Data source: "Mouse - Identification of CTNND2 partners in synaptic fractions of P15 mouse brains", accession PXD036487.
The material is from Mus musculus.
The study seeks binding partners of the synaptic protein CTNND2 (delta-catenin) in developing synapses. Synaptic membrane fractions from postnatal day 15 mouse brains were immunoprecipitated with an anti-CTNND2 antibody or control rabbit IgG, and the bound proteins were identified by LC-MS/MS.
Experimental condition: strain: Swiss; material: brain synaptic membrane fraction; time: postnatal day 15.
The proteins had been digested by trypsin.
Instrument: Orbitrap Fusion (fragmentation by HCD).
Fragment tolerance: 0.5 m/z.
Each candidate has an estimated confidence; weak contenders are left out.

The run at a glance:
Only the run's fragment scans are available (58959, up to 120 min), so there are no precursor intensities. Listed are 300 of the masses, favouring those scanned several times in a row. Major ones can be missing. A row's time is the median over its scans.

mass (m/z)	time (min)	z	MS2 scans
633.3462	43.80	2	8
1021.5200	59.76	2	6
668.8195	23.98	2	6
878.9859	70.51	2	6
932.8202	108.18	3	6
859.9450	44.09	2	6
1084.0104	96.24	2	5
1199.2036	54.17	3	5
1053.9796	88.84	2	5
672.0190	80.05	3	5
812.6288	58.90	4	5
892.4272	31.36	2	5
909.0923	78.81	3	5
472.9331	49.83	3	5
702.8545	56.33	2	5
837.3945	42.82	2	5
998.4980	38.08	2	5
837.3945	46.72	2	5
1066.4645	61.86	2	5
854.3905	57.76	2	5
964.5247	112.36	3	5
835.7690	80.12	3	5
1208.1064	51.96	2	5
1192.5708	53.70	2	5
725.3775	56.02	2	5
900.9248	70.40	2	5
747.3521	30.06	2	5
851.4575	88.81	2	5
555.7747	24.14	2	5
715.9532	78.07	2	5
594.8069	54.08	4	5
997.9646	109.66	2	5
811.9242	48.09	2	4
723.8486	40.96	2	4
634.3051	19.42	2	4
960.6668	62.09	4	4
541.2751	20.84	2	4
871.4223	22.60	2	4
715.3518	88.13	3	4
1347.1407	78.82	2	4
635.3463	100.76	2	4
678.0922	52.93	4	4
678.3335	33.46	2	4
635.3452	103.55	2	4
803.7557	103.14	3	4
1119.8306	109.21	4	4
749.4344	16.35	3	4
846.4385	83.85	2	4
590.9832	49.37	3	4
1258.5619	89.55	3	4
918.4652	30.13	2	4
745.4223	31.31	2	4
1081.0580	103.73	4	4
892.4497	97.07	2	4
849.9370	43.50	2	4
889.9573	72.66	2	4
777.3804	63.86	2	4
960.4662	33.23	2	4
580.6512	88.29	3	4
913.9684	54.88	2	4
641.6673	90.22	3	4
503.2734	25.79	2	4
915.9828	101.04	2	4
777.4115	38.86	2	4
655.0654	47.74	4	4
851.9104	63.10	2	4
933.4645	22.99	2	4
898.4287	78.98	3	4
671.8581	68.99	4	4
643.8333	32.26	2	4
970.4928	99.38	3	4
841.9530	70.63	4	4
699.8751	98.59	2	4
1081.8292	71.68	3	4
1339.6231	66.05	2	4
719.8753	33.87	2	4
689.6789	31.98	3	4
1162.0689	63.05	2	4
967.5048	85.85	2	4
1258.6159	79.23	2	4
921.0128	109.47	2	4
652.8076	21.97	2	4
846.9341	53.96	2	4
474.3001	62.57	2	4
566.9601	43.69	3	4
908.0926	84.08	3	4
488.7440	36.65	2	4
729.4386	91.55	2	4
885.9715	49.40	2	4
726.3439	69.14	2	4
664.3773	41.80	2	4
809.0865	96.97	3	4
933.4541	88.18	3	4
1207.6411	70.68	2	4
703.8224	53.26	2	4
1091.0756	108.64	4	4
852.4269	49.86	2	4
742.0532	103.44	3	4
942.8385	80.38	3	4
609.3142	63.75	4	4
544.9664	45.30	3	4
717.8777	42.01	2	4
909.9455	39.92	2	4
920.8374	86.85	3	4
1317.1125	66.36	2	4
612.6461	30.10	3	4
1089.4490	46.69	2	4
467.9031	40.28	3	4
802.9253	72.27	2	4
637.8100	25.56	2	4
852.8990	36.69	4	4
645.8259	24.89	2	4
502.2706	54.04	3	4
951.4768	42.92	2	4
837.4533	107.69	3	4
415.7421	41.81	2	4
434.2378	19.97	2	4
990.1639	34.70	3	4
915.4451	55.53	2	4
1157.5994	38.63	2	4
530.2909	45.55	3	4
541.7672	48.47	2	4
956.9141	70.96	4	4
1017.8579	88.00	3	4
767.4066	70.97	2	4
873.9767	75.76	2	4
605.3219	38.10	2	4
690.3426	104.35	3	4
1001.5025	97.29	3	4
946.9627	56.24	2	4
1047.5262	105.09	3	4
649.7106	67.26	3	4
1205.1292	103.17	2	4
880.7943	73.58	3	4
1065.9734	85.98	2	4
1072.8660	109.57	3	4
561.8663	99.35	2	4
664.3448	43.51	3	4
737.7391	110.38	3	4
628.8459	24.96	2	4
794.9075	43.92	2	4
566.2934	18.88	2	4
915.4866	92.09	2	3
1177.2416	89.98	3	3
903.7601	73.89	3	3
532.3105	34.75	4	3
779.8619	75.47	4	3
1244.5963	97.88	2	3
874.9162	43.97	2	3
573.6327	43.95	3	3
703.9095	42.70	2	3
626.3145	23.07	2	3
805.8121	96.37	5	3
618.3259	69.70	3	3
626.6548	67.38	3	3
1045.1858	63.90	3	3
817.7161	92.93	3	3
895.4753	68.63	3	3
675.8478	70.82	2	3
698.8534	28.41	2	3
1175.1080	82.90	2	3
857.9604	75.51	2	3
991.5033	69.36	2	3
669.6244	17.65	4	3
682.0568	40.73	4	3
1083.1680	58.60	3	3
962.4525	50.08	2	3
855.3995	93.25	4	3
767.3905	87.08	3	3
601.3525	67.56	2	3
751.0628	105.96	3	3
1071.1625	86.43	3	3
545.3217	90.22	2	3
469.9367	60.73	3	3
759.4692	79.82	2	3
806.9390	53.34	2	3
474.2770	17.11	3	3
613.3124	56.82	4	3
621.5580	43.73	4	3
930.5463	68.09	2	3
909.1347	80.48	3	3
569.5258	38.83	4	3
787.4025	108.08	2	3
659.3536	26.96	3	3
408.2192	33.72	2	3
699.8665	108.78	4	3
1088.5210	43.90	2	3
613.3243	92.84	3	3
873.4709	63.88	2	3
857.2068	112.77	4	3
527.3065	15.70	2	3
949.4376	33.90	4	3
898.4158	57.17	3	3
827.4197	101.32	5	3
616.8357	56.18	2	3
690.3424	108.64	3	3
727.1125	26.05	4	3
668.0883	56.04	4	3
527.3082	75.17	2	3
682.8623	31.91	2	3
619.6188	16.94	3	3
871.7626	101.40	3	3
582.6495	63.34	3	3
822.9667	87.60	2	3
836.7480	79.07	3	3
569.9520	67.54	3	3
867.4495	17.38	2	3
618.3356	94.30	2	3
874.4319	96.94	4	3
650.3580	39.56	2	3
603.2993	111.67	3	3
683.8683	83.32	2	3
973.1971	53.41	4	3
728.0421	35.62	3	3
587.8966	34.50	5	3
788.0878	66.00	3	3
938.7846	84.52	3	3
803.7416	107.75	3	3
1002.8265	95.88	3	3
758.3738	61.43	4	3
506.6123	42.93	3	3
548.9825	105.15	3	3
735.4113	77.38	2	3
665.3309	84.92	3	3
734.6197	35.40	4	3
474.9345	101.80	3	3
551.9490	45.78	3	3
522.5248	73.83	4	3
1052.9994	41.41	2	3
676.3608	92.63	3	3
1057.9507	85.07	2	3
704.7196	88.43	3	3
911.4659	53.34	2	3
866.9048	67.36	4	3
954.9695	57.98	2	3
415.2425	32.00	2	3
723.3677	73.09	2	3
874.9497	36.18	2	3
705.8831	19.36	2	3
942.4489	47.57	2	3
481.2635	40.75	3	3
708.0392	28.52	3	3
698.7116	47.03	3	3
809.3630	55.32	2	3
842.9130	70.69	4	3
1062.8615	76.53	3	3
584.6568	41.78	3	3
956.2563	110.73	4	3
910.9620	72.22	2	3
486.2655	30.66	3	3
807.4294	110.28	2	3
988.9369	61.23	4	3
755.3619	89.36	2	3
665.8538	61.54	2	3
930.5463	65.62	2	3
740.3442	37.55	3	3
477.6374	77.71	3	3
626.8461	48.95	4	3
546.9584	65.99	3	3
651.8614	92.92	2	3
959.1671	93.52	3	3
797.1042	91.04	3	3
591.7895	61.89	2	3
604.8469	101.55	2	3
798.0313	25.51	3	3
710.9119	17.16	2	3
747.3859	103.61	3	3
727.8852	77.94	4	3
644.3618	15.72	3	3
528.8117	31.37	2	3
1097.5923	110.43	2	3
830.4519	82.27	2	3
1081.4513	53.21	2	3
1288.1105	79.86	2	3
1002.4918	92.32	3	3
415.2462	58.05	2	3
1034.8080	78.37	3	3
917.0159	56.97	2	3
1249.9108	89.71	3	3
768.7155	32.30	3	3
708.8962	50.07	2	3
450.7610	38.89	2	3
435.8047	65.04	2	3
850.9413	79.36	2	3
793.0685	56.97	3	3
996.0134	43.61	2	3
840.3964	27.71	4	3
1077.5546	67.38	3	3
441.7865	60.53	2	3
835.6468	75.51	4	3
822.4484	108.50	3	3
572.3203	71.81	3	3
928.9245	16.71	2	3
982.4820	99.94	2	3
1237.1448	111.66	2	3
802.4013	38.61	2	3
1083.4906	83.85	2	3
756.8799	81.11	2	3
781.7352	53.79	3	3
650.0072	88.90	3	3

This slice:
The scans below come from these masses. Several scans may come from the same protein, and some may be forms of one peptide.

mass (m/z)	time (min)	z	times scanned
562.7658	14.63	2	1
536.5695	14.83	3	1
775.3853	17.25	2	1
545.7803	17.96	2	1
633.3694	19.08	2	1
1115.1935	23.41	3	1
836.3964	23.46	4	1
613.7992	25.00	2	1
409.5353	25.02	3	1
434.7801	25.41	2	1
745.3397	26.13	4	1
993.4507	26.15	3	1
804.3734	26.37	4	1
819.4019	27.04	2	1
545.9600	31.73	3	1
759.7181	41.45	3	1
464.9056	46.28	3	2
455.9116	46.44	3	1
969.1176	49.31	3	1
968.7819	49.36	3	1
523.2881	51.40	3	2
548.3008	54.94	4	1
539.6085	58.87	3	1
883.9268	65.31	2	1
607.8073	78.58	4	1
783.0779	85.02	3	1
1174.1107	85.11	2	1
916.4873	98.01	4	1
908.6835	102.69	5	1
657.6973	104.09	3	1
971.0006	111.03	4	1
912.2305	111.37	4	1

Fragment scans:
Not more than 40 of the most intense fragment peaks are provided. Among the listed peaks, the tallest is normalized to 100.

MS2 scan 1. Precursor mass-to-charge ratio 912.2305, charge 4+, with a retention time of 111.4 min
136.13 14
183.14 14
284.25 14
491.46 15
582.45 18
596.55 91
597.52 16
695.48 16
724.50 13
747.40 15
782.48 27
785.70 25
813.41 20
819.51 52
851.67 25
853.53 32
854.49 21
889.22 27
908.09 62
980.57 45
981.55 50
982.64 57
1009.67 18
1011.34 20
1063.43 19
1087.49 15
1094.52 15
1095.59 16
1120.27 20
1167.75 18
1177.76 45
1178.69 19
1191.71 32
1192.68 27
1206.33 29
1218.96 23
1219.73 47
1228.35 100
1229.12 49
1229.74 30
Fragment ions: 284.25 [y_2+ +HK] | 582.45 [y_5+ +AQV] | 695.48 [y_6+ +L] | 782.48 [y_7+ +S] | 853.53 [y_8+ +A] | 981.55 [y_10+ +GA] | 491.46 [y_10++] | 1094.52 [y_11+ +L] | 1191.71 [y_12+ +P] | 596.55 [y_12++] | 724.50 [b_6+] | 1120.27 [b_19++] | 747.40 [b_19+++] | 1177.76 [b_20++ +D] | 785.70 [b_20+++] | 1228.35 [b_21++ +T] | 851.67 [b_22+++ +P] | 183.14 [a_2+] | 819.51 [b_7-H2O+ or b_21+++] | 889.22 [b_15++ or b_23+++] | 908.09 [precursor-H2O++++] | 854.49 [y_8+ isotope] | 1192.68 [y_12+ isotope]
What it could be:
  (-17.03)-QVIREDLGKEIHDLFLSFDDTPLGAASLAQVHK (strong, 90%)
Protein: AarF domain-containing protein kinase 1 (Adck1, Q9D0L4)

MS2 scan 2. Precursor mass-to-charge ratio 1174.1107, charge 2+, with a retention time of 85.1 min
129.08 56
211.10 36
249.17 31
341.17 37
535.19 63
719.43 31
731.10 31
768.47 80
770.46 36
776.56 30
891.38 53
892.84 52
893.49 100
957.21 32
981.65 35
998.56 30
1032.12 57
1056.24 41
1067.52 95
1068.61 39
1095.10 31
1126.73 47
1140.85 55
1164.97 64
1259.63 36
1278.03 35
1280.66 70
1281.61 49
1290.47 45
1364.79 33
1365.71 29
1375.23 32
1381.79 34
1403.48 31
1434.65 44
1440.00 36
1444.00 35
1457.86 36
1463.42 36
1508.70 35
Fragment ions: 1067.52 [y_9+] | 1032.12 [y_18++] | 535.19 [b_5+] | 776.56 [b_8+ +GAL] | 891.38 [b_9+ +D] | 1280.66 [b_12+ +YLL] | 129.08 [a_2+] | 1164.97 [precursor-H2O++] | 1068.61 [y_9+ isotope] | 1281.61 [b_12+ isotope]
What it could be:
  VGQHLGALDYLLPEEYTSTLK (strong, 90%)
Protein: AarF domain-containing protein kinase 1 (Adck1, Q9D0L4)

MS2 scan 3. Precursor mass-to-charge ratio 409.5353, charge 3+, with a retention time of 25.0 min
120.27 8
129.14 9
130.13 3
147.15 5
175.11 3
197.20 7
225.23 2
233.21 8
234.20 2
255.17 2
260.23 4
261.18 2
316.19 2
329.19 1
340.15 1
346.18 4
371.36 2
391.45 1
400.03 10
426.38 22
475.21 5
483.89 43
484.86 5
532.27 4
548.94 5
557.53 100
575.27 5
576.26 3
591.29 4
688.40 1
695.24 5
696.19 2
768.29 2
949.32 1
Fragment ions: 175.11 [y_1+ +R] | 346.18 [y_3+ +NG] | 475.21 [y_4+ +E] | 426.38 [y_7++ +RYG] | 483.89 [y_8++ +D] | 557.53 [y_9++ +F] | 233.21 [a_2+]
What it could be:
  LFDRYGENGR (very strong, 99%)
Protein: Zinc transporter ZIP10 (Slc39a10, Q6P5F6)

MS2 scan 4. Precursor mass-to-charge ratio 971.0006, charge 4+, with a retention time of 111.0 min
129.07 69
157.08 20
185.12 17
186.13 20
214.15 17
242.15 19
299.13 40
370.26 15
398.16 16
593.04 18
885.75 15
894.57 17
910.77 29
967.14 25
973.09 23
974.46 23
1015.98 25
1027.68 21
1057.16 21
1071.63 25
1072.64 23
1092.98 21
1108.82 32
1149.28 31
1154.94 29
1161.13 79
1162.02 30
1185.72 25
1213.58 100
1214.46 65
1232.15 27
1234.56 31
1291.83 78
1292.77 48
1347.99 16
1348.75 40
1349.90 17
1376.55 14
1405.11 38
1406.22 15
Fragment ions: 894.57 [y_8+] | 1027.68 [y_18++] | 1149.28 [y_20++ +NE] | 1234.56 [y_22++ +GL] | 1291.83 [y_23++ +D] | 1347.99 [y_24++ +I] | 1405.11 [y_25++ +L] | 974.46 [y_26+++ +I] | 1213.58 [y_32+++] | 242.15 [b_2+ +KI] | 1071.63 [b_9+] | 593.04 [b_10++ +L] | 129.07 [y_1-H2O+] | 214.15 [a_2+]
What it could be:
  KIPDEDFIILIDGLNEAEFHKPDYGDTIVSFLSK as its M+2 isotope (strong, 85%)
Protein: Protein TANC2 (Tanc2, A2A690)

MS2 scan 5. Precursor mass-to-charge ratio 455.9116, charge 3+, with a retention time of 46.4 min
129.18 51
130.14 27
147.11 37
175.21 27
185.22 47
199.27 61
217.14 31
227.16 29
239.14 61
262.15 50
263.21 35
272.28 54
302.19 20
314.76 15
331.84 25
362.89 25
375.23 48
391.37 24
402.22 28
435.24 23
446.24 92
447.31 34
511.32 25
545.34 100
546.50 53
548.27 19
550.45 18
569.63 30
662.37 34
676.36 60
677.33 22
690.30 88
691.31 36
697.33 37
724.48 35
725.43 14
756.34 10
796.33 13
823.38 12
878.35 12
Fragment ions: 147.11 [y_1+ +K] | 262.15 [y_2+ +D] | 375.23 [y_3+ +I] | 545.34 [y_5+ +GI] | 676.36 [y_6+ +M] | 823.38 [y_7+ +F] | 511.32 [y_9++ +TP] | 446.24 [b_4+] | 272.28 [b_5++ +P] | 690.30 [b_6+ +F] | 878.35 [b_8+ +MG] | 129.18 [y_1-H2O+] | 227.16 [b_2-NH3+] | 402.22 [b_7-H2O++] | 447.31 [b_4+ isotope] | 677.33 [y_6+ isotope] | 691.31 [b_6+ isotope]
What it could be:
  SRTTPFMGIIDK (very strong, 99%)
Protein: Protein TANC2 (Tanc2, A2A690)

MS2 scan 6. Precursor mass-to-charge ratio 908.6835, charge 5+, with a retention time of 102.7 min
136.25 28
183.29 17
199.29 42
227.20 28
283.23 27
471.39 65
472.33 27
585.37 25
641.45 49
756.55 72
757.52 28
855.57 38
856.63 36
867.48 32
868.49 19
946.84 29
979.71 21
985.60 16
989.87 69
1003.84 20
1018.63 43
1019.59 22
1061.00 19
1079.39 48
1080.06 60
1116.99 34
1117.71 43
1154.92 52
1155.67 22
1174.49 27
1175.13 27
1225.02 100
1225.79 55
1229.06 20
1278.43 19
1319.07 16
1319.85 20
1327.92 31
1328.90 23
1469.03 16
Fragment ions: no assignments
What it could be: no reliable match

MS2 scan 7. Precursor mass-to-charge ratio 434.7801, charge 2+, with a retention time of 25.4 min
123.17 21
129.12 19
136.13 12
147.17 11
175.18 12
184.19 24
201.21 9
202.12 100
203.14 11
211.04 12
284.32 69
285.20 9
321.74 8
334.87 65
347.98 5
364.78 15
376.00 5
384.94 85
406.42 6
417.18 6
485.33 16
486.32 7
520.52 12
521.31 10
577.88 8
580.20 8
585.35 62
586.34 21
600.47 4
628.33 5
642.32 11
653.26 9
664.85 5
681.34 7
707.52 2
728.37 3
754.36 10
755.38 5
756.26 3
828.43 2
Fragment ions: no assignments
What it could be: no peptide assigned

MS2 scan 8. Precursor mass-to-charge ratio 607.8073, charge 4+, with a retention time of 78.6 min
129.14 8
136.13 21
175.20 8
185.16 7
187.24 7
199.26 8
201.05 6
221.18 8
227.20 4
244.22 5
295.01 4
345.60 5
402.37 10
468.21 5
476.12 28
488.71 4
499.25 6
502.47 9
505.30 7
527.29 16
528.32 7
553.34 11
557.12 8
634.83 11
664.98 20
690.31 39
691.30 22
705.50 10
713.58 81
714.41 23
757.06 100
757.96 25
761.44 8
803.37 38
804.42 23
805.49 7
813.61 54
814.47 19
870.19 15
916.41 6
Fragment ions: 175.20 [y_1+ +R] | 557.12 [y_9++] | 664.98 [y_11++ +SE] | 713.58 [y_12++ +P] | 476.12 [y_12+++] | 757.06 [y_13++ +S] | 813.61 [y_14++ +I] | 870.19 [y_15++ +L] | 634.83 [y_16+++ +Y] | 527.29 [b_5+] | 690.31 [b_6+ +Y] | 345.60 [b_6++] | 803.37 [b_7+ +L] | 402.37 [b_7++] | 916.41 [b_8+ +I] | 502.47 [b_9++ +S] | 136.13 [Y immonium] | 528.32 [b_5+ isotope] | 691.30 [b_6+ isotope] | 804.42 [b_7+ isotope]
What it could be:
  HGQGFYLISPSEFERFSLSAR (strong, 90%)
Protein: Lethal(2) giant larvae protein homolog 1 (Llgl1, Q80Y17)

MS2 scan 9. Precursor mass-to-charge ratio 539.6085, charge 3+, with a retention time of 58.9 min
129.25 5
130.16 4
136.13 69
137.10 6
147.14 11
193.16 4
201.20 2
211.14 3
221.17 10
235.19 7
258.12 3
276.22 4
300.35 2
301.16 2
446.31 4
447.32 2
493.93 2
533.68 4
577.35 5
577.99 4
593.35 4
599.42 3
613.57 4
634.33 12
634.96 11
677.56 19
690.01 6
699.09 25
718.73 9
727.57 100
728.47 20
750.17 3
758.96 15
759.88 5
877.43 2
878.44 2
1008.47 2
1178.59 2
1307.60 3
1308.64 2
Fragment ions: 147.14 [y_1+ +K] | 276.22 [y_2+ +E] | 446.31 [y_4+ +GL] | 593.35 [y_5+ +F] | 634.33 [y_11++] | 699.09 [y_12++ +E] | 727.57 [y_13++ +G] | 221.17 [b_2+ +YG] | 877.43 [b_8+] | 258.12 [y_2-H2O+] | 690.01 [y_12-H2O++] | 193.16 [a_2+] | 718.73 [y_13-H2O++ or y_13-NH3++] | 533.68 [precursor-H2O+++] | 136.13 [Y immonium]
What it could be:
  YGENGRLSFFGLEK (very strong, 99%)
Protein: Zinc transporter ZIP10 (Slc39a10, Q6P5F6)

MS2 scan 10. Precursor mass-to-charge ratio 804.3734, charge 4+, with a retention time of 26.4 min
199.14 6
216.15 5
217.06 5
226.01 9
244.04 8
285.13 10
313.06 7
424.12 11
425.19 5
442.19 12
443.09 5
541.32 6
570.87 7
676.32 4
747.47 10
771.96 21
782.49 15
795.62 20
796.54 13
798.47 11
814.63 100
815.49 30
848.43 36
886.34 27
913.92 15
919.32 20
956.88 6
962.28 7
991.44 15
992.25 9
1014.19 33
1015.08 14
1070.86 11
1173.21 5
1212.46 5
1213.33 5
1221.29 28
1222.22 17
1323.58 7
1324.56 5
Fragment ions: 1014.19 [y_16++] | 676.32 [y_16+++] | 1070.86 [y_17++ +L] | 1221.29 [y_20++ +PGF] | 814.63 [y_20+++] | 848.43 [y_21+++ +T] | 962.28 [y_24+++ +EVN] | 991.44 [y_25+++ +S] | 244.04 [b_2+ +EN] | 226.01 [b_2-H2O+] | 313.06 [b_3-H2O+] | 442.19 [b_4-H2O+] | 541.32 [b_5-H2O+] | 216.15 [a_2+] | 782.49 [y_12++ or y_19+++] | 919.32 [y_7+ or y_23+++]
What it could be:
  ENSEVNTPGFLPNHDHSEQYEHNRVHK (strong, 90%)
Protein: Zinc transporter ZIP10 (Slc39a10, Q6P5F6)

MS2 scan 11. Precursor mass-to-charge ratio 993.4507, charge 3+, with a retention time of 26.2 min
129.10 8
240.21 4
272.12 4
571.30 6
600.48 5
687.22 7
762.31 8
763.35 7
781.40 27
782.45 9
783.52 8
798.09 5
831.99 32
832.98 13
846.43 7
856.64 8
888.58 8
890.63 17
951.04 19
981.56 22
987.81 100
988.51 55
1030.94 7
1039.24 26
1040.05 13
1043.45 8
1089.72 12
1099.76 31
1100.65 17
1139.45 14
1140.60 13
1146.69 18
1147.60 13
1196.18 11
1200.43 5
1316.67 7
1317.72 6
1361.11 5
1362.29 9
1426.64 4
Fragment ions: 846.43 [y_6+] | 600.48 [y_9++ +HSE] | 831.99 [y_13++] | 888.58 [y_14++ +L] | 1039.24 [y_17++ +PGF] | 1089.72 [y_18++ +T] | 1146.69 [y_19++ +N] | 1196.18 [y_20++ +V] | 798.09 [y_20+++] | 1361.11 [y_23++ +NSE] | 951.04 [y_24+++ +E] | 687.22 [b_6+] | 1316.67 [b_12+] | 890.63 [b_16++] | 272.12 [y_2-NH3+] | 240.21 [b_2-H2O+] | 571.30 [b_5-NH3+] | 981.56 [b_9-H2O+ or y_16-H2O++] | 987.81 [precursor-H2O+++] | 1317.72 [b_12+ isotope]
What it could be:
  KENSEVNTPGFLPNHDHSEQYEHNR (strong, 90%)
Protein: Zinc transporter ZIP10 (Slc39a10, Q6P5F6)

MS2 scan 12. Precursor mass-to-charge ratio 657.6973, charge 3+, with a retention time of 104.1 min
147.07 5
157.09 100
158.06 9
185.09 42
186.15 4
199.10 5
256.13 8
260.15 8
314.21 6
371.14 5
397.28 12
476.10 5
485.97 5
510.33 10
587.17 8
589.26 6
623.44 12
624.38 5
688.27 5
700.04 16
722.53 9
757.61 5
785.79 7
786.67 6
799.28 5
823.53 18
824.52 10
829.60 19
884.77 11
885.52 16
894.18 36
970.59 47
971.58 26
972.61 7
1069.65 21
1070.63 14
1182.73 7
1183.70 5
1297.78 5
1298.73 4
Fragment ions: 147.07 [y_1+ +K] | 260.15 [y_2+ +L] | 397.28 [y_3+ +H] | 199.10 [y_3++] | 510.33 [y_4+ +L] | 256.13 [y_4++] | 623.44 [y_5+ +L] | 722.53 [y_6+ +V] | 823.53 [y_7+ +T] | 970.59 [y_8+ +F] | 485.97 [y_8++] | 1069.65 [y_9+ +V] | 1182.73 [y_10+ +L] | 1297.78 [y_11+ +D] | 700.04 [y_12++ +T] | 757.61 [y_13++ +D] | 785.79 [y_14++ +G] | 829.60 [y_15++ +S] | 894.18 [y_16++ +E] | 185.09 [b_2+ +AI] | 314.21 [b_3+ +E] | 157.09 [a_2+] | 624.38 [y_5+ isotope] | 824.52 [y_7+ isotope] | 971.58 [y_8+ isotope] | 1070.63 [y_9+ isotope] | 1183.70 [y_10+ isotope] | 1298.73 [y_11+ isotope]
What it could be:
  AIESGDTDLVFTVLLHLK (very strong, 99%)
Protein: Vacuolar protein sorting-associated protein 16 homolog (Vps16, Q920Q4)

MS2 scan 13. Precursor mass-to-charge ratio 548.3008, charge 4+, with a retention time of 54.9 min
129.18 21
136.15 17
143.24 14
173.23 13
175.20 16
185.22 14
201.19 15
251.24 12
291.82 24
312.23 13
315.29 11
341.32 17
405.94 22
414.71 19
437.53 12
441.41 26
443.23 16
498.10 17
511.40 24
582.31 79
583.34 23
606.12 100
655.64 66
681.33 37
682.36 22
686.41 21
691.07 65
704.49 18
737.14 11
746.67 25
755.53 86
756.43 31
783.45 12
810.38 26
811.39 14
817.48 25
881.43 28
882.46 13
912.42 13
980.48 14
Fragment ions: 175.20 [y_1+ +R] | 312.23 [y_2+ +H] | 443.23 [y_3+ +M] | 783.45 [y_6+ +VQL] | 912.42 [y_7+ +E] | 606.12 [y_10++ +LGK] | 655.64 [y_11++ +V] | 437.53 [y_11+++] | 691.07 [y_12++ +A] | 755.53 [y_13++ +E] | 511.40 [b_4+] | 582.31 [b_5+ +A] | 291.82 [b_5++] | 681.33 [b_6+ +V] | 341.32 [b_6++] | 810.38 [b_7+ +E] | 405.94 [b_7++] | 881.43 [b_8+ +A] | 441.41 [b_8++] | 980.48 [b_9+ +V] | 704.49 [b_13++] | 129.18 [a_1+] | 583.34 [b_5+ isotope] | 682.36 [b_6+ isotope] | 811.39 [b_7+ isotope] | 882.46 [b_8+ isotope]
What it could be:
  RPEQAVEAVLGKEVQLMHR (very strong, 99%)
Protein: Lethal(2) giant larvae protein homolog 1 (Llgl1, Q80Y17)

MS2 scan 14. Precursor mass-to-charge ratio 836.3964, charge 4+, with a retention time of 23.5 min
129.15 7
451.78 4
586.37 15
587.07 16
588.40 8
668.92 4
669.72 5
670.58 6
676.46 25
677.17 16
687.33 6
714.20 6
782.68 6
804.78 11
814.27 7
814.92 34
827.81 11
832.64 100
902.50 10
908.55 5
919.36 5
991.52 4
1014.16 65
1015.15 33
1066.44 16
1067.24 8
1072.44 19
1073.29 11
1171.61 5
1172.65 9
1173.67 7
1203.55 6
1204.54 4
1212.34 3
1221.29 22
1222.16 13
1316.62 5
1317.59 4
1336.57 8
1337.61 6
Relative to scan 10, this peptide measures about 128.09 Da heavier. Recurring here: scan 10's y_16++, y_16+++, y_20++ and y_25+++.
Fragment ions: 782.68 [y_12++] | 908.55 [y_14++ +HD] | 1014.16 [y_16++ +PN] | 676.46 [y_16+++] | 1172.65 [y_19++ +GFL] | 1221.29 [y_20++ +P] | 991.52 [y_25+++] | 1072.44 [y_27+++ +EN] | 588.40 [b_5+] | 687.33 [b_6+ +V] | 902.50 [b_8+ +NT] | 451.78 [b_8++] | 1203.55 [b_11+ +PGF] | 1316.62 [b_12+ +L] | 668.92 [b_18+++] | 129.15 [y_1-H2O+] | 1336.57 [b_23-H2O++] | 1066.44 [b_27+++ or y_27-H2O+++] | 1204.54 [b_11+ isotope] | 1317.59 [b_12+ isotope]
What it could be:
  KENSEVNTPGFLPNHDHSEQYEHNRVHK (very strong, 99%)
Protein: Zinc transporter ZIP10 (Slc39a10, Q6P5F6)

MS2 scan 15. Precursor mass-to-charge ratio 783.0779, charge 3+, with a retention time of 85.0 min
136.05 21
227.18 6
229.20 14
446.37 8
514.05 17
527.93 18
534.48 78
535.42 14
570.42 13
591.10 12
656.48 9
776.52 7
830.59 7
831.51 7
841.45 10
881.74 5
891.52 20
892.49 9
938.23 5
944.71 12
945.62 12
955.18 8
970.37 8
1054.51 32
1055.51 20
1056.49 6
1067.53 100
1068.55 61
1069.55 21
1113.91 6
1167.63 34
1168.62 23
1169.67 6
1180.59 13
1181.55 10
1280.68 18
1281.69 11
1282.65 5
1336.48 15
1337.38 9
The same neutral mass as scan 2, at another charge and at about the same time. The peaks in common include scan 2's b_8+, b_9+, b_12+ and y_9+.
Fragment ions: 841.45 [y_7+] | 970.37 [y_8+ +E] | 1067.53 [y_9+ +P] | 534.48 [y_9++] | 1180.59 [y_10+ +L] | 591.10 [y_10++] | 776.52 [b_8+] | 891.52 [b_9+ +D] | 446.37 [b_9++] | 1054.51 [b_10+ +Y] | 527.93 [b_10++] | 1167.63 [b_11+ +L] | 1280.68 [b_12+ +L] | 136.05 [Y immonium] | 892.49 [b_9+ isotope] | 1055.51 [b_10+ isotope] | 1068.55 [y_9+ isotope] | 1168.62 [b_11+ isotope] | 1181.55 [y_10+ isotope] | 1281.69 [b_12+ isotope]
What it could be:
  VGQHLGALDYLLPEEYTSTLK (strong, 90%)
Protein: AarF domain-containing protein kinase 1 (Adck1, Q9D0L4)

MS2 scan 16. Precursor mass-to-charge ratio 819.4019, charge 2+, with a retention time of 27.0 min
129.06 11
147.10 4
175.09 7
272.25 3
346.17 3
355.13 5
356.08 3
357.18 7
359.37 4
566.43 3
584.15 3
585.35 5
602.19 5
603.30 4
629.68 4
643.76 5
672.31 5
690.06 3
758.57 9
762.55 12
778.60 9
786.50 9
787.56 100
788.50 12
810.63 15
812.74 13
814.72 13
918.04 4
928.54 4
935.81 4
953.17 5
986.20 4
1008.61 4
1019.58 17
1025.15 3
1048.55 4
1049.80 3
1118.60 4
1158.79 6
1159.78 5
Fragment ions: no assignments
What it could be: none found

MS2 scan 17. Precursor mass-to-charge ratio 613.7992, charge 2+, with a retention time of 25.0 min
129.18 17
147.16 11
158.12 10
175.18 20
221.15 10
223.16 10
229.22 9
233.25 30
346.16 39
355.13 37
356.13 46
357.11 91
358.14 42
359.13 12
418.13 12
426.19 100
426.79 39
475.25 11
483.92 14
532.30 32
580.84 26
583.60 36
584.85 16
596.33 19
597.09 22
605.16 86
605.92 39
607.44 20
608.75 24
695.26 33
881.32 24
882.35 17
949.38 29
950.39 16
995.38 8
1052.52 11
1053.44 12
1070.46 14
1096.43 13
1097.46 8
The same neutral mass as scan 3, at another charge and at about the same time. Recurring here: that scan's y_1+, y_3+, y_4+, y_7++ and y_8++.
Fragment ions: 175.18 [y_1+ +R] | 346.16 [y_3+ +NG] | 475.25 [y_4+ +E] | 695.26 [y_6+ +YG] | 426.19 [y_7++ +R] | 483.92 [y_8++ +D] | 881.32 [b_7+] | 995.38 [b_8+ +N] | 1052.52 [b_9+ +G] | 158.12 [y_1-NH3+] | 949.38 [y_8-NH3+] | 1096.43 [y_9-NH3+] | 233.25 [a_2+] | 532.30 [y_5+ or b_4+] | 605.16 [precursor-H2O++] | 882.35 [b_7+ isotope] | 950.39 [y_8-NH3+ isotope] | 1097.46 [y_9-NH3+ isotope]
What it could be:
  LFDRYGENGR (very strong, 99%)
Protein: Zinc transporter ZIP10 (Slc39a10, Q6P5F6)

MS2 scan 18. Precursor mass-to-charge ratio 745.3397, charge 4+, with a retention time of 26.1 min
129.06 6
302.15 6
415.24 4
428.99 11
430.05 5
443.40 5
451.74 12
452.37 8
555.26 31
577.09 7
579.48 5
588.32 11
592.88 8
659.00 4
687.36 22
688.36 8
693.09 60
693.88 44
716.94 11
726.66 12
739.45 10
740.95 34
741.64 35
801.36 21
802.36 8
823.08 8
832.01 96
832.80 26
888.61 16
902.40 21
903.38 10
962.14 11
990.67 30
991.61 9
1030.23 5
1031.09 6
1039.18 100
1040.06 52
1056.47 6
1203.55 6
The same neutral mass as scan 11, in a different charge state and at about the same time. Recurring here: that scan's b_6+, y_13++, y_14++ and y_17++.
Fragment ions: 555.26 [y_4+] | 832.01 [y_13++] | 888.61 [y_14++ +L] | 592.88 [y_14+++] | 962.14 [y_15++ +F] | 990.67 [y_16++ +G] | 1039.18 [y_17++ +P] | 693.09 [y_17+++] | 588.32 [b_5+] | 687.36 [b_6+ +V] | 801.36 [b_7+ +N] | 902.40 [b_8+ +T] | 451.74 [b_8++] | 1056.47 [b_10+ +PG] | 1203.55 [b_11+ +F] | 659.00 [b_12++ +L] | 823.08 [y_13-H2O++] | 726.66 [y_18+++ or y_11++] | 740.95 [precursor-H2O++++] | 688.36 [b_6+ isotope] | 802.36 [b_7+ isotope] | 903.38 [b_8+ isotope]
What it could be:
  KENSEVNTPGFLPNHDHSEQYEHNR (strong, 90%)
Protein: Zinc transporter ZIP10 (Slc39a10, Q6P5F6)

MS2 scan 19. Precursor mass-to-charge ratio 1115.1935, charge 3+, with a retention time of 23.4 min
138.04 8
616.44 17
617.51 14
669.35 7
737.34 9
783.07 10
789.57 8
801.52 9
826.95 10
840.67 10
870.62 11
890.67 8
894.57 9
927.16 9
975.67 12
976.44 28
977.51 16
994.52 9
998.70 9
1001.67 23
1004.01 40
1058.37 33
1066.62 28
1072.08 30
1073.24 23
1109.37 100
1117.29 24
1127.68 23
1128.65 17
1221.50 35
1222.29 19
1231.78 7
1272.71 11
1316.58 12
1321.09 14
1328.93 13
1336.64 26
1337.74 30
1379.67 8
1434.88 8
Fragment ions: 1221.50 [y_20++] | 1328.93 [y_22++ +NT] | 801.52 [b_7+] | 1316.58 [b_12+] | 890.67 [b_16++] | 669.35 [b_6-H2O+] | 1336.64 [b_23-H2O++] | 1058.37 [b_19-H2O++ or b_19-NH3++]
What it could be:
  KENSEVNTPGFLPNHDHSEQYEHNRVHK as its M+1 isotope (weak, 45%)
  KENSEVNTPGFLPNHDHSEQYEHN(+0.98)RVHK (very weak, 10%)
Protein: Zinc transporter ZIP10 (Slc39a10, Q6P5F6), if the peptide is right

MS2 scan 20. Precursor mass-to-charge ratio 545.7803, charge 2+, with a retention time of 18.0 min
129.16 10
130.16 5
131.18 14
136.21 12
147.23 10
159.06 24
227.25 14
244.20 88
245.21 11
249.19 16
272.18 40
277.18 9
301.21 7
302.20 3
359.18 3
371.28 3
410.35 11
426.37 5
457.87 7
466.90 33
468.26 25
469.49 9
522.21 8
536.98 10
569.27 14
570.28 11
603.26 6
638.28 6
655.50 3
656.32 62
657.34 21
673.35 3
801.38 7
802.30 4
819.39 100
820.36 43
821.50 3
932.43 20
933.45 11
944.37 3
Fragment ions: 147.23 [y_1+ +K] | 371.28 [y_3+ +SH] | 468.26 [y_4+ +P] | 569.27 [y_5+ +T] | 656.32 [y_6+ +S] | 819.39 [y_7+ +Y] | 410.35 [y_7++] | 932.43 [y_8+ +I] | 466.90 [y_8++] | 159.06 [b_2+ +SA] | 272.18 [b_3+ +I] | 522.21 [b_5+ +YS] | 944.37 [b_9+] | 129.16 [y_1-H2O+] | 638.28 [y_6-H2O+] | 801.38 [y_7-H2O+] | 457.87 [y_8-H2O++] | 131.18 [a_2+] | 244.20 [a_3+] | 536.98 [precursor-H2O++] | 136.21 [Y immonium] | 657.34 [y_6+ isotope] | 820.36 [y_7+ isotope] | 933.45 [y_8+ isotope]
What it could be:
  SAIYSTPSHK (very strong, 99%)
Protein: Zinc transporter ZIP10 (Slc39a10, Q6P5F6)

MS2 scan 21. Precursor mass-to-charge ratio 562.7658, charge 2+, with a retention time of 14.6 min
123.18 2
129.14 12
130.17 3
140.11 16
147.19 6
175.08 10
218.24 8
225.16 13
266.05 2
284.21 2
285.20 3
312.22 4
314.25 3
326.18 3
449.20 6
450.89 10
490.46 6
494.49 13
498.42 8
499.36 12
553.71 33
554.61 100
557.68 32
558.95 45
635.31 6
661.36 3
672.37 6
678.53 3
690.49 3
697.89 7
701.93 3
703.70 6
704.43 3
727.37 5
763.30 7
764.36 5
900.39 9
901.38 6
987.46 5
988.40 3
Fragment ions: 175.08 [y_1+ +R] | 312.22 [y_2+ +H] | 449.20 [y_3+ +H] | 635.31 [y_4+ +W] | 763.30 [y_5+ +Q] | 900.39 [y_6+ +H] | 450.89 [y_6++] | 987.46 [y_7+ +S] | 494.49 [y_7++] | 225.16 [b_2+ +HS] | 553.71 [precursor-H2O++] | 554.61 [precursor-NH3++] | 901.38 [y_6+ isotope] | 988.40 [y_7+ isotope]
What it could be:
  HSHQWHHR (very strong, 99%)
Protein: Zinc transporter ZIP10 (Slc39a10, Q6P5F6)

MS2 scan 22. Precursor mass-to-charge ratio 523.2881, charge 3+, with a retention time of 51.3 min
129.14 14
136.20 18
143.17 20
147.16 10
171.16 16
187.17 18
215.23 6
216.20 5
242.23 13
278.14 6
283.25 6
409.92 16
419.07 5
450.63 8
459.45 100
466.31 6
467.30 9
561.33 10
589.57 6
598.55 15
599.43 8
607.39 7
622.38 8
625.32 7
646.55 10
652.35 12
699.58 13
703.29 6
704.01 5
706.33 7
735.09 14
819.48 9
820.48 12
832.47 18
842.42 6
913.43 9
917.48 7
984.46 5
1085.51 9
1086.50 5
Fragment ions: 147.16 [y_1+ +K] | 842.42 [y_7+] | 913.43 [y_8+ +A] | 984.46 [y_9+ +A] | 1085.51 [y_10+ +T] | 607.39 [y_11++ +Q] | 699.58 [y_13++ +AL] | 735.09 [y_14++ +A] | 171.16 [b_2+ +VA] | 242.23 [b_3+ +A] | 129.14 [y_1-H2O+] | 598.55 [y_11-H2O++] | 466.31 [b_5-NH3+] | 143.17 [a_2+] | 136.20 [Y immonium] | 1086.50 [y_10+ isotope]
What it could be:
  VAALQTAADAFYKAK (very strong, 99%)
Protein: Vacuolar protein sorting-associated protein 16 homolog (Vps16, Q920Q4)

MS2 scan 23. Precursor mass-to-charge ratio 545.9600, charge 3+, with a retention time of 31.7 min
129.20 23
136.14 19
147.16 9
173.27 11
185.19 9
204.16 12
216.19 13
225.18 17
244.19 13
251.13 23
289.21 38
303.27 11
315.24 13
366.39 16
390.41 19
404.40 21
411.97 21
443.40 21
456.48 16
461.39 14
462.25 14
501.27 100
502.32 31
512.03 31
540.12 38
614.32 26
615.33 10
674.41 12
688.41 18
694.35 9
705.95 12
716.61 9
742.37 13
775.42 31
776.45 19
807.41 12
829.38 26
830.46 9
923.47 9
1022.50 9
Fragment ions: 289.21 [y_2+ +NR] | 501.27 [y_4+ +PD] | 251.13 [y_4++] | 614.32 [y_5+ +L] | 742.37 [y_6+ +Q] | 829.38 [y_7+ +S] | 225.18 [b_2+ +SH] | 694.35 [b_6+] | 807.41 [b_7+ +L] | 404.40 [b_7++] | 1022.50 [b_9+ +SQ] | 512.03 [b_9++] | 674.41 [b_12++ +LPD] | 540.12 [precursor-H2O+++] | 502.32 [y_4+ isotope] | 615.33 [y_5+ isotope] | 830.46 [y_7+ isotope]
What it could be:
  SHKPLMLSQLPDNR (very strong, 99%)
Protein: Ras-related protein Rab-33B (Rab33b, O35963)

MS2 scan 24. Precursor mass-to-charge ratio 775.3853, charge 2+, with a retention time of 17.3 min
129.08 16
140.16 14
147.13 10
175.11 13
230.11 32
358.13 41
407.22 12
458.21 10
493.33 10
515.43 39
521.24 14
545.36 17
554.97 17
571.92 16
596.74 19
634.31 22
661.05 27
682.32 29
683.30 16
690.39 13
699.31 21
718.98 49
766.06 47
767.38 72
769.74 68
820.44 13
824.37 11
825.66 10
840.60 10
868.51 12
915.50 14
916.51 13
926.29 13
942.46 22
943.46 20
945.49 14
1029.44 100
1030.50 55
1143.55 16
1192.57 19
Fragment ions: 175.11 [y_1+ +R] | 545.36 [y_4+ +QQN] | 682.32 [y_5+ +H] | 1029.44 [y_8+ +PHL] | 515.43 [y_8++] | 1192.57 [y_9+ +Y] | 596.74 [y_9++] | 661.05 [y_10++ +Q] | 230.11 [b_2+ +TQ] | 358.13 [b_3+ +Q] | 521.24 [b_4+ +Y] | 868.51 [b_7+ +PHL] | 915.50 [y_7-NH3+] | 766.06 [precursor-H2O++] | 683.30 [y_5+ isotope] | 1030.50 [y_8+ isotope]
What it could be:
  TQQYPHLHQQNR (very strong, 99%)
Protein: Protein TANC2 (Tanc2, A2A690)

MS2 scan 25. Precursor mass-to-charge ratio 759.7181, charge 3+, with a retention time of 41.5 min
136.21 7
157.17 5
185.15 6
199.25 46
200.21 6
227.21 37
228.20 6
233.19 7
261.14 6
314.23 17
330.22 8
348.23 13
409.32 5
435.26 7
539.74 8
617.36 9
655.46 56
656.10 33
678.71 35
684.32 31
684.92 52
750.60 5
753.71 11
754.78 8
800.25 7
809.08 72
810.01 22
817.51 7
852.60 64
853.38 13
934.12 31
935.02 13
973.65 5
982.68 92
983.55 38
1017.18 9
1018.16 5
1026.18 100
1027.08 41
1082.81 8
Fragment ions: 617.36 [y_5+] | 817.51 [y_7+ +SI] | 409.32 [y_7++] | 809.08 [y_14++] | 539.74 [y_14+++] | 852.60 [y_15++ +S] | 934.12 [y_16++ +Y] | 982.68 [y_17++ +P] | 655.46 [y_17+++] | 1026.18 [y_18++ +S] | 684.32 [y_18+++] | 1082.81 [y_19++ +L] | 227.21 [b_2+ +LL] | 314.23 [b_3+ +S] | 157.17 [y_1-H2O+] | 973.65 [y_17-H2O++] | 1017.18 [y_18-H2O++] | 199.25 [a_2+] | 753.71 [precursor-H2O+++] | 136.21 [Y immonium]
What it could be:
  LLSPYSPQTQETDSIGQKER (strong, 90%)
Protein: Disco-interacting protein 2 homolog B (Dip2b, Q3UH60)

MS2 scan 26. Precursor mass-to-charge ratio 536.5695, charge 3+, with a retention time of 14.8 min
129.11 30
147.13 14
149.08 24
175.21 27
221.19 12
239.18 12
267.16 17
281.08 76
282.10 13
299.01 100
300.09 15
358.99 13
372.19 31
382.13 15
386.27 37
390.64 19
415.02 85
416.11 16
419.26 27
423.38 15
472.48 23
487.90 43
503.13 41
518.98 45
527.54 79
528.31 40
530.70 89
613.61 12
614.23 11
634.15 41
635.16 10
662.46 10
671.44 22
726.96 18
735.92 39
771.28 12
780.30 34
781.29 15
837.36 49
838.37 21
Fragment ions: 175.21 [y_1+ +R] | 780.30 [y_6+] | 390.64 [y_6++] | 837.36 [y_7+ +G] | 419.26 [y_7++] | 487.90 [y_8++ +H] | 613.61 [y_10++ +HD] | 671.44 [y_11++ +D] | 735.92 [y_12++ +E] | 267.16 [b_2+ +HE] | 382.13 [b_3+ +D] | 634.15 [b_5+ +HD] | 771.28 [b_6+ +H] | 386.27 [b_6++] | 415.02 [b_7++ +G] | 527.54 [b_9++ +PE] | 662.46 [y_11-H2O++] | 726.96 [y_12-H2O++] | 239.18 [a_2+] | 518.98 [b_4+ or b_9-H2O++] | 530.70 [precursor-H2O+++] | 635.16 [b_5+ isotope] | 781.29 [y_6+ isotope] | 838.37 [y_7+ isotope]
What it could be:
  HEDHDHGPEELHR (very strong, 99%)
Protein: Zinc transporter ZIP10 (Slc39a10, Q6P5F6)

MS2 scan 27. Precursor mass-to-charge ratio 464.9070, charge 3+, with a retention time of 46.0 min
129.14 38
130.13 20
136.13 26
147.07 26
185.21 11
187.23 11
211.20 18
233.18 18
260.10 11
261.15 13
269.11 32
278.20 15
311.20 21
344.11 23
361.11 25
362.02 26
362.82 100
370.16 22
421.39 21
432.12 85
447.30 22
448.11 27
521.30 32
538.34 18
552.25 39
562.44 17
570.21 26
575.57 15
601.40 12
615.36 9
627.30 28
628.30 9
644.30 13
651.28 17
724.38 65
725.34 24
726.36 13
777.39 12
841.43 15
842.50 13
Fragment ions: 147.07 [y_1+ +K] | 278.20 [y_2+ +M] | 627.30 [y_5+ +YSV] | 724.38 [y_6+ +P] | 362.82 [y_6++] | 421.39 [y_11+++] | 269.11 [b_2+ +MH] | 370.16 [b_3+ +T] | 570.21 [b_5+ +IS] | 129.14 [y_1-H2O+] | 260.10 [y_2-H2O+] | 261.15 [y_2-NH3+] | 552.25 [b_5-H2O+] | 651.28 [b_6-H2O+] | 136.13 [Y immonium] | 628.30 [y_5+ isotope] | 725.34 [y_6+ isotope]
What it could be:
  MHTISVPYSVMK (strong, 85%)
Protein: Disco-interacting protein 2 homolog B (Dip2b, Q3UH60)

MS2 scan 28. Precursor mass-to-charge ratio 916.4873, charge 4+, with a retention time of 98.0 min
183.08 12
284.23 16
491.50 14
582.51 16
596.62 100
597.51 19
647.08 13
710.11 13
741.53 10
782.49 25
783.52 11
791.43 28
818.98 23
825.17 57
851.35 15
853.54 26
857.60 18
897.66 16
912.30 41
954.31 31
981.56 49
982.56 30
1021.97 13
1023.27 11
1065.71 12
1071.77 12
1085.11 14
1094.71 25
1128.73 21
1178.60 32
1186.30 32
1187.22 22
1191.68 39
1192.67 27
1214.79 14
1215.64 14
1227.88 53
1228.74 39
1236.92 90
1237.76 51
Against scan 1, the neutral mass is about 17.03 Da heavier. Recurring here: that scan's y_5+, y_7+, y_8+, y_10+, y_10++, y_11+, y_12+ and y_12++. Shifted by that mass, divided by the ion's charge: scan 1's b_6+ to 741.53, b_19++ to 1128.73, b_20++ to 1186.30, b_20+++ to 791.43, b_21++ to 1236.92.
Fragment ions: 284.23 [y_2+ +HK] | 582.51 [y_5+ +AQV] | 782.49 [y_7+ +SL] | 853.54 [y_8+ +A] | 981.56 [y_10+ +GA] | 491.50 [y_10++] | 1094.71 [y_11+ +L] | 1191.68 [y_12+ +P] | 596.62 [y_12++] | 647.08 [y_13++ +T] | 1065.71 [y_20++] | 741.53 [b_6+] | 710.11 [b_12++] | 897.66 [b_15++ +DLF] | 954.31 [b_16++ +L] | 1128.73 [b_19++ +SFD] | 1186.30 [b_20++ +D] | 791.43 [b_20+++] | 1236.92 [b_21++ +T] | 825.17 [b_21+++] | 1227.88 [b_21-H2O++] | 912.30 [precursor-H2O++++] | 783.52 [y_7+ isotope] | 982.56 [y_10+ isotope] | 1192.67 [y_12+ isotope]
What it could be:
  QVIREDLGKEIHDLFLSFDDTPLGAASLAQVHK (strong, 90%)
Protein: AarF domain-containing protein kinase 1 (Adck1, Q9D0L4)

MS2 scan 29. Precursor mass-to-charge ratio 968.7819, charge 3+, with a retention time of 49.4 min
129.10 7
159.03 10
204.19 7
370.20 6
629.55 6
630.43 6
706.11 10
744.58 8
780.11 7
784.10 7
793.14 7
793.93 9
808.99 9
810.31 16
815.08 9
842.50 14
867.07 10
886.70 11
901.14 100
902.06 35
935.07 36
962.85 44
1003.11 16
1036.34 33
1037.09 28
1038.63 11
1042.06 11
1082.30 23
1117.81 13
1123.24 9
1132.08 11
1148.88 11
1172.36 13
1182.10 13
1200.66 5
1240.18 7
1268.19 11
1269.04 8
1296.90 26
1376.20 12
Fragment ions: 706.11 [y_11++] | 867.07 [y_14++ +PPQ] | 1003.11 [y_18++] | 1038.63 [y_19++ +A] | 1082.30 [y_20++ +S] | 1117.81 [y_21++ +A] | 1182.10 [y_22++ +E] | 1268.19 [y_24++ +GD] | 1296.90 [y_25++ +G] | 370.20 [b_5+] | 1172.36 [b_15+] | 129.10 [y_1-H2O+] | 962.85 [precursor-H2O+++]
What it could be:
  GPGTGGDEASAAGGSPPQPPRLEYYESEK (strong, 90%)
Protein: Insulin receptor substrate 2 (Irs2, P81122)

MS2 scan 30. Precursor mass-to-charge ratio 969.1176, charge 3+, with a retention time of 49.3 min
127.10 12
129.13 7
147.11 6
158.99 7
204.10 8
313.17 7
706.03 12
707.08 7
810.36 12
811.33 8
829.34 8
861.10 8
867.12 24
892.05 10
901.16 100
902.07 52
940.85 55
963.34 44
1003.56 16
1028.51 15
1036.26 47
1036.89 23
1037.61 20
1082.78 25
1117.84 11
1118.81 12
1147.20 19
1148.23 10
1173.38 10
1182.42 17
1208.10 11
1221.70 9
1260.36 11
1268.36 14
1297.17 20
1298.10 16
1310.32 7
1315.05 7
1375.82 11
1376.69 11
Fragment ions: 147.11 [y_1+ +K] | 706.03 [y_11++] | 867.12 [y_14++ +PPQ] | 1117.84 [y_21++] | 1182.42 [y_22++ +E] | 1268.36 [y_24++ +GD] | 1375.82 [y_27++ +GTG] | 313.17 [b_4+] | 829.34 [b_10+] | 1028.51 [b_13+ +AAG] | 1315.05 [b_27++] | 129.13 [y_1-H2O+] | 127.10 [a_2+]
What it could be:
  GPGTGGDEASAAGGSPPQPPRLEYYESEK as its M+1 isotope (moderate, 70%)
  GPGTGGDEASAAGGSPPQ(+0.98)PPRLEYYESEK (very weak, 20%)
Protein: Insulin receptor substrate 2 (Irs2, P81122)

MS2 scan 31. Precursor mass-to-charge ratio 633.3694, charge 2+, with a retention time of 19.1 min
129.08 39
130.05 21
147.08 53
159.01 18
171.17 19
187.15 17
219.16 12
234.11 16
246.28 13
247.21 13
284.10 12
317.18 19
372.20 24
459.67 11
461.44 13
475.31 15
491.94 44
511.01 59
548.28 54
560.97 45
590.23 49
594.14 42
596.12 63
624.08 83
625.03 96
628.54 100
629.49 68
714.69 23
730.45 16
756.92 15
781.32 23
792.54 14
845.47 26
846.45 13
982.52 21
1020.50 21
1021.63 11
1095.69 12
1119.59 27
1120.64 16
Fragment ions: 147.08 [y_1+ +K] | 246.28 [y_2+ +V] | 317.18 [y_3+ +A] | 730.45 [y_7+] | 845.47 [y_8+ +D] | 982.52 [y_9+ +H] | 491.94 [y_9++] | 1095.69 [y_10+ +L] | 548.28 [y_10++] | 171.17 [b_2+ +AV] | 284.10 [b_3+ +L] | 475.31 [b_9++] | 1020.50 [b_10+ +A] | 511.01 [b_10++] | 1119.59 [b_11+ +V] | 129.08 [y_1-H2O+] | 624.08 [precursor-H2O++] | 846.45 [y_8+ isotope] | 1021.63 [b_10+ isotope] | 1120.64 [b_11+ isotope]
What it could be:
  AVLHDGRTVAVK (very strong, 99%)
Protein: AarF domain-containing protein kinase 1 (Adck1, Q9D0L4)

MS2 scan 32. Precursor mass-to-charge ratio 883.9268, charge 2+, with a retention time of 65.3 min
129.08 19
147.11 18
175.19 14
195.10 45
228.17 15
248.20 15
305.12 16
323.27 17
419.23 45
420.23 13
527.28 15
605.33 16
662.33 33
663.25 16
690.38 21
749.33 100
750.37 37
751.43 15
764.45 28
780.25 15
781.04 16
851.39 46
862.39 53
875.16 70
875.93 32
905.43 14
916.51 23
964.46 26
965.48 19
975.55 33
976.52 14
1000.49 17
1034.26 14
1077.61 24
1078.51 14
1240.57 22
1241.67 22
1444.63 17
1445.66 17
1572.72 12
Relative to scan 8, the neutral mass is about 661.36 Da lighter. The peaks in common include that scan's b_5+, b_6+, b_8+ and y_1+.
Fragment ions: 175.19 [y_1+ +R] | 764.45 [y_6+] | 851.39 [y_7+ +S] | 964.46 [y_8+ +I] | 1077.61 [y_9+ +L] | 1240.57 [y_10+ +Y] | 1444.63 [y_12+ +GF] | 1572.72 [y_13+ +Q] | 195.10 [b_2+ +HG] | 323.27 [b_3+ +Q] | 527.28 [b_5+ +GF] | 690.38 [b_6+ +Y] | 916.51 [b_8+ +LI] | 305.12 [b_3-H2O+] | 662.33 [a_6+] | 975.55 [a_9+] | 875.16 [precursor-H2O++] | 965.48 [y_8+ isotope] | 1078.51 [y_9+ isotope] | 1241.67 [y_10+ isotope] | 1445.66 [y_12+ isotope]
What it could be:
  HGQGFYLISPSEFER (very strong, 99%)
Protein: Lethal(2) giant larvae protein homolog 1 (Llgl1, Q80Y17)

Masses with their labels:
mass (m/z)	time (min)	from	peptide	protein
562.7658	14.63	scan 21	HSHQWHHR	Slc39a10
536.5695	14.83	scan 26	HEDHDHGPEELHR	Slc39a10
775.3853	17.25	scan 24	TQQYPHLHQQNR	Tanc2
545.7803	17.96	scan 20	SAIYSTPSHK	Slc39a10
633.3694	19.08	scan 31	AVLHDGRTVAVK	Adck1
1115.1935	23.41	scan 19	KENSEVNTPGFLPNHDHSEQYEHNRVHK as its M+1 isotope (only a guess)	Slc39a10, if the peptide is right
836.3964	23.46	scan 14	KENSEVNTPGFLPNHDHSEQYEHNRVHK	Slc39a10
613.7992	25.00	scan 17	LFDRYGENGR	Slc39a10
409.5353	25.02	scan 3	LFDRYGENGR	Slc39a10
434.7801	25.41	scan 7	unassigned	-
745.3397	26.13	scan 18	KENSEVNTPGFLPNHDHSEQYEHNR	Slc39a10
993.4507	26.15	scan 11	KENSEVNTPGFLPNHDHSEQYEHNR	Slc39a10
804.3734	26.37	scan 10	ENSEVNTPGFLPNHDHSEQYEHNRVHK	Slc39a10
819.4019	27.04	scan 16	unassigned	-
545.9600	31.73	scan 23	SHKPLMLSQLPDNR	Rab33b
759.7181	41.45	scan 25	LLSPYSPQTQETDSIGQKER	Dip2b
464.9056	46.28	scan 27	MHTISVPYSVMK	Dip2b
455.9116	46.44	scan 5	SRTTPFMGIIDK	Tanc2
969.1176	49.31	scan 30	GPGTGGDEASAAGGSPPQPPRLEYYESEK as its M+1 isotope (uncertain)	Irs2
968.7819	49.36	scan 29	GPGTGGDEASAAGGSPPQPPRLEYYESEK	Irs2
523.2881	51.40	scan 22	VAALQTAADAFYKAK	Vps16
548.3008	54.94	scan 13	RPEQAVEAVLGKEVQLMHR	Llgl1
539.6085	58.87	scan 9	YGENGRLSFFGLEK	Slc39a10
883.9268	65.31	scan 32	HGQGFYLISPSEFER	Llgl1
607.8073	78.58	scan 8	HGQGFYLISPSEFERFSLSAR	Llgl1
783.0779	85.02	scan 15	VGQHLGALDYLLPEEYTSTLK	Adck1
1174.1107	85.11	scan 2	VGQHLGALDYLLPEEYTSTLK	Adck1
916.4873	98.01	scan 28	QVIREDLGKEIHDLFLSFDDTPLGAASLAQVHK	Adck1
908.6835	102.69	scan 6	unassigned	-
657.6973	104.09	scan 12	AIESGDTDLVFTVLLHLK	Vps16
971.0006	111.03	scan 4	KIPDEDFIILIDGLNEAEFHKPDYGDTIVSFLSK as its M+2 isotope	Tanc2
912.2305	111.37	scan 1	(-17.03)-QVIREDLGKEIHDLFLSFDDTPLGAASLAQVHK	Adck1

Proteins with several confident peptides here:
- Scans 1, 2, 15, 28 and 31: 3 peptides of AarF domain-containing protein kinase 1 (Adck1, Q9D0L4). These scans cover residues 96-116 and 132-176 of its 525 residues.
- Scans 3, 9, 10, 11, 14, 17, 18, 20, 21 and 26: 8 peptides of Zinc transporter ZIP10 (Slc39a10, Q6P5F6). These scans cover residues 26-38, 67-84, 241-268, 319-328 and 641-648 of its 833 residues. Scan 19 may belong here too.
- Scans 4, 5 and 24: 3 peptides of Protein TANC2 (Tanc2, A2A690). These scans cover residues 531-564, 1844-1855 and 1859-1870 of its 1994 residues.
- Scans 8, 13 and 32: 3 peptides of Lethal(2) giant larvae protein homolog 1 (Llgl1, Q80Y17). These scans cover residues 768-786 and 919-939 of its 1036 residues.
- Scans 12 and 22: 2 peptides of Vacuolar protein sorting-associated protein 16 homolog (Vps16, Q920Q4). These scans cover residues 565-582 and 648-662 of its 839 residues.
- Scans 25 and 27: 2 peptides of Disco-interacting protein 2 homolog B (Dip2b, Q3UH60). These scans cover residues 48-67 and 577-588 of its 1574 residues.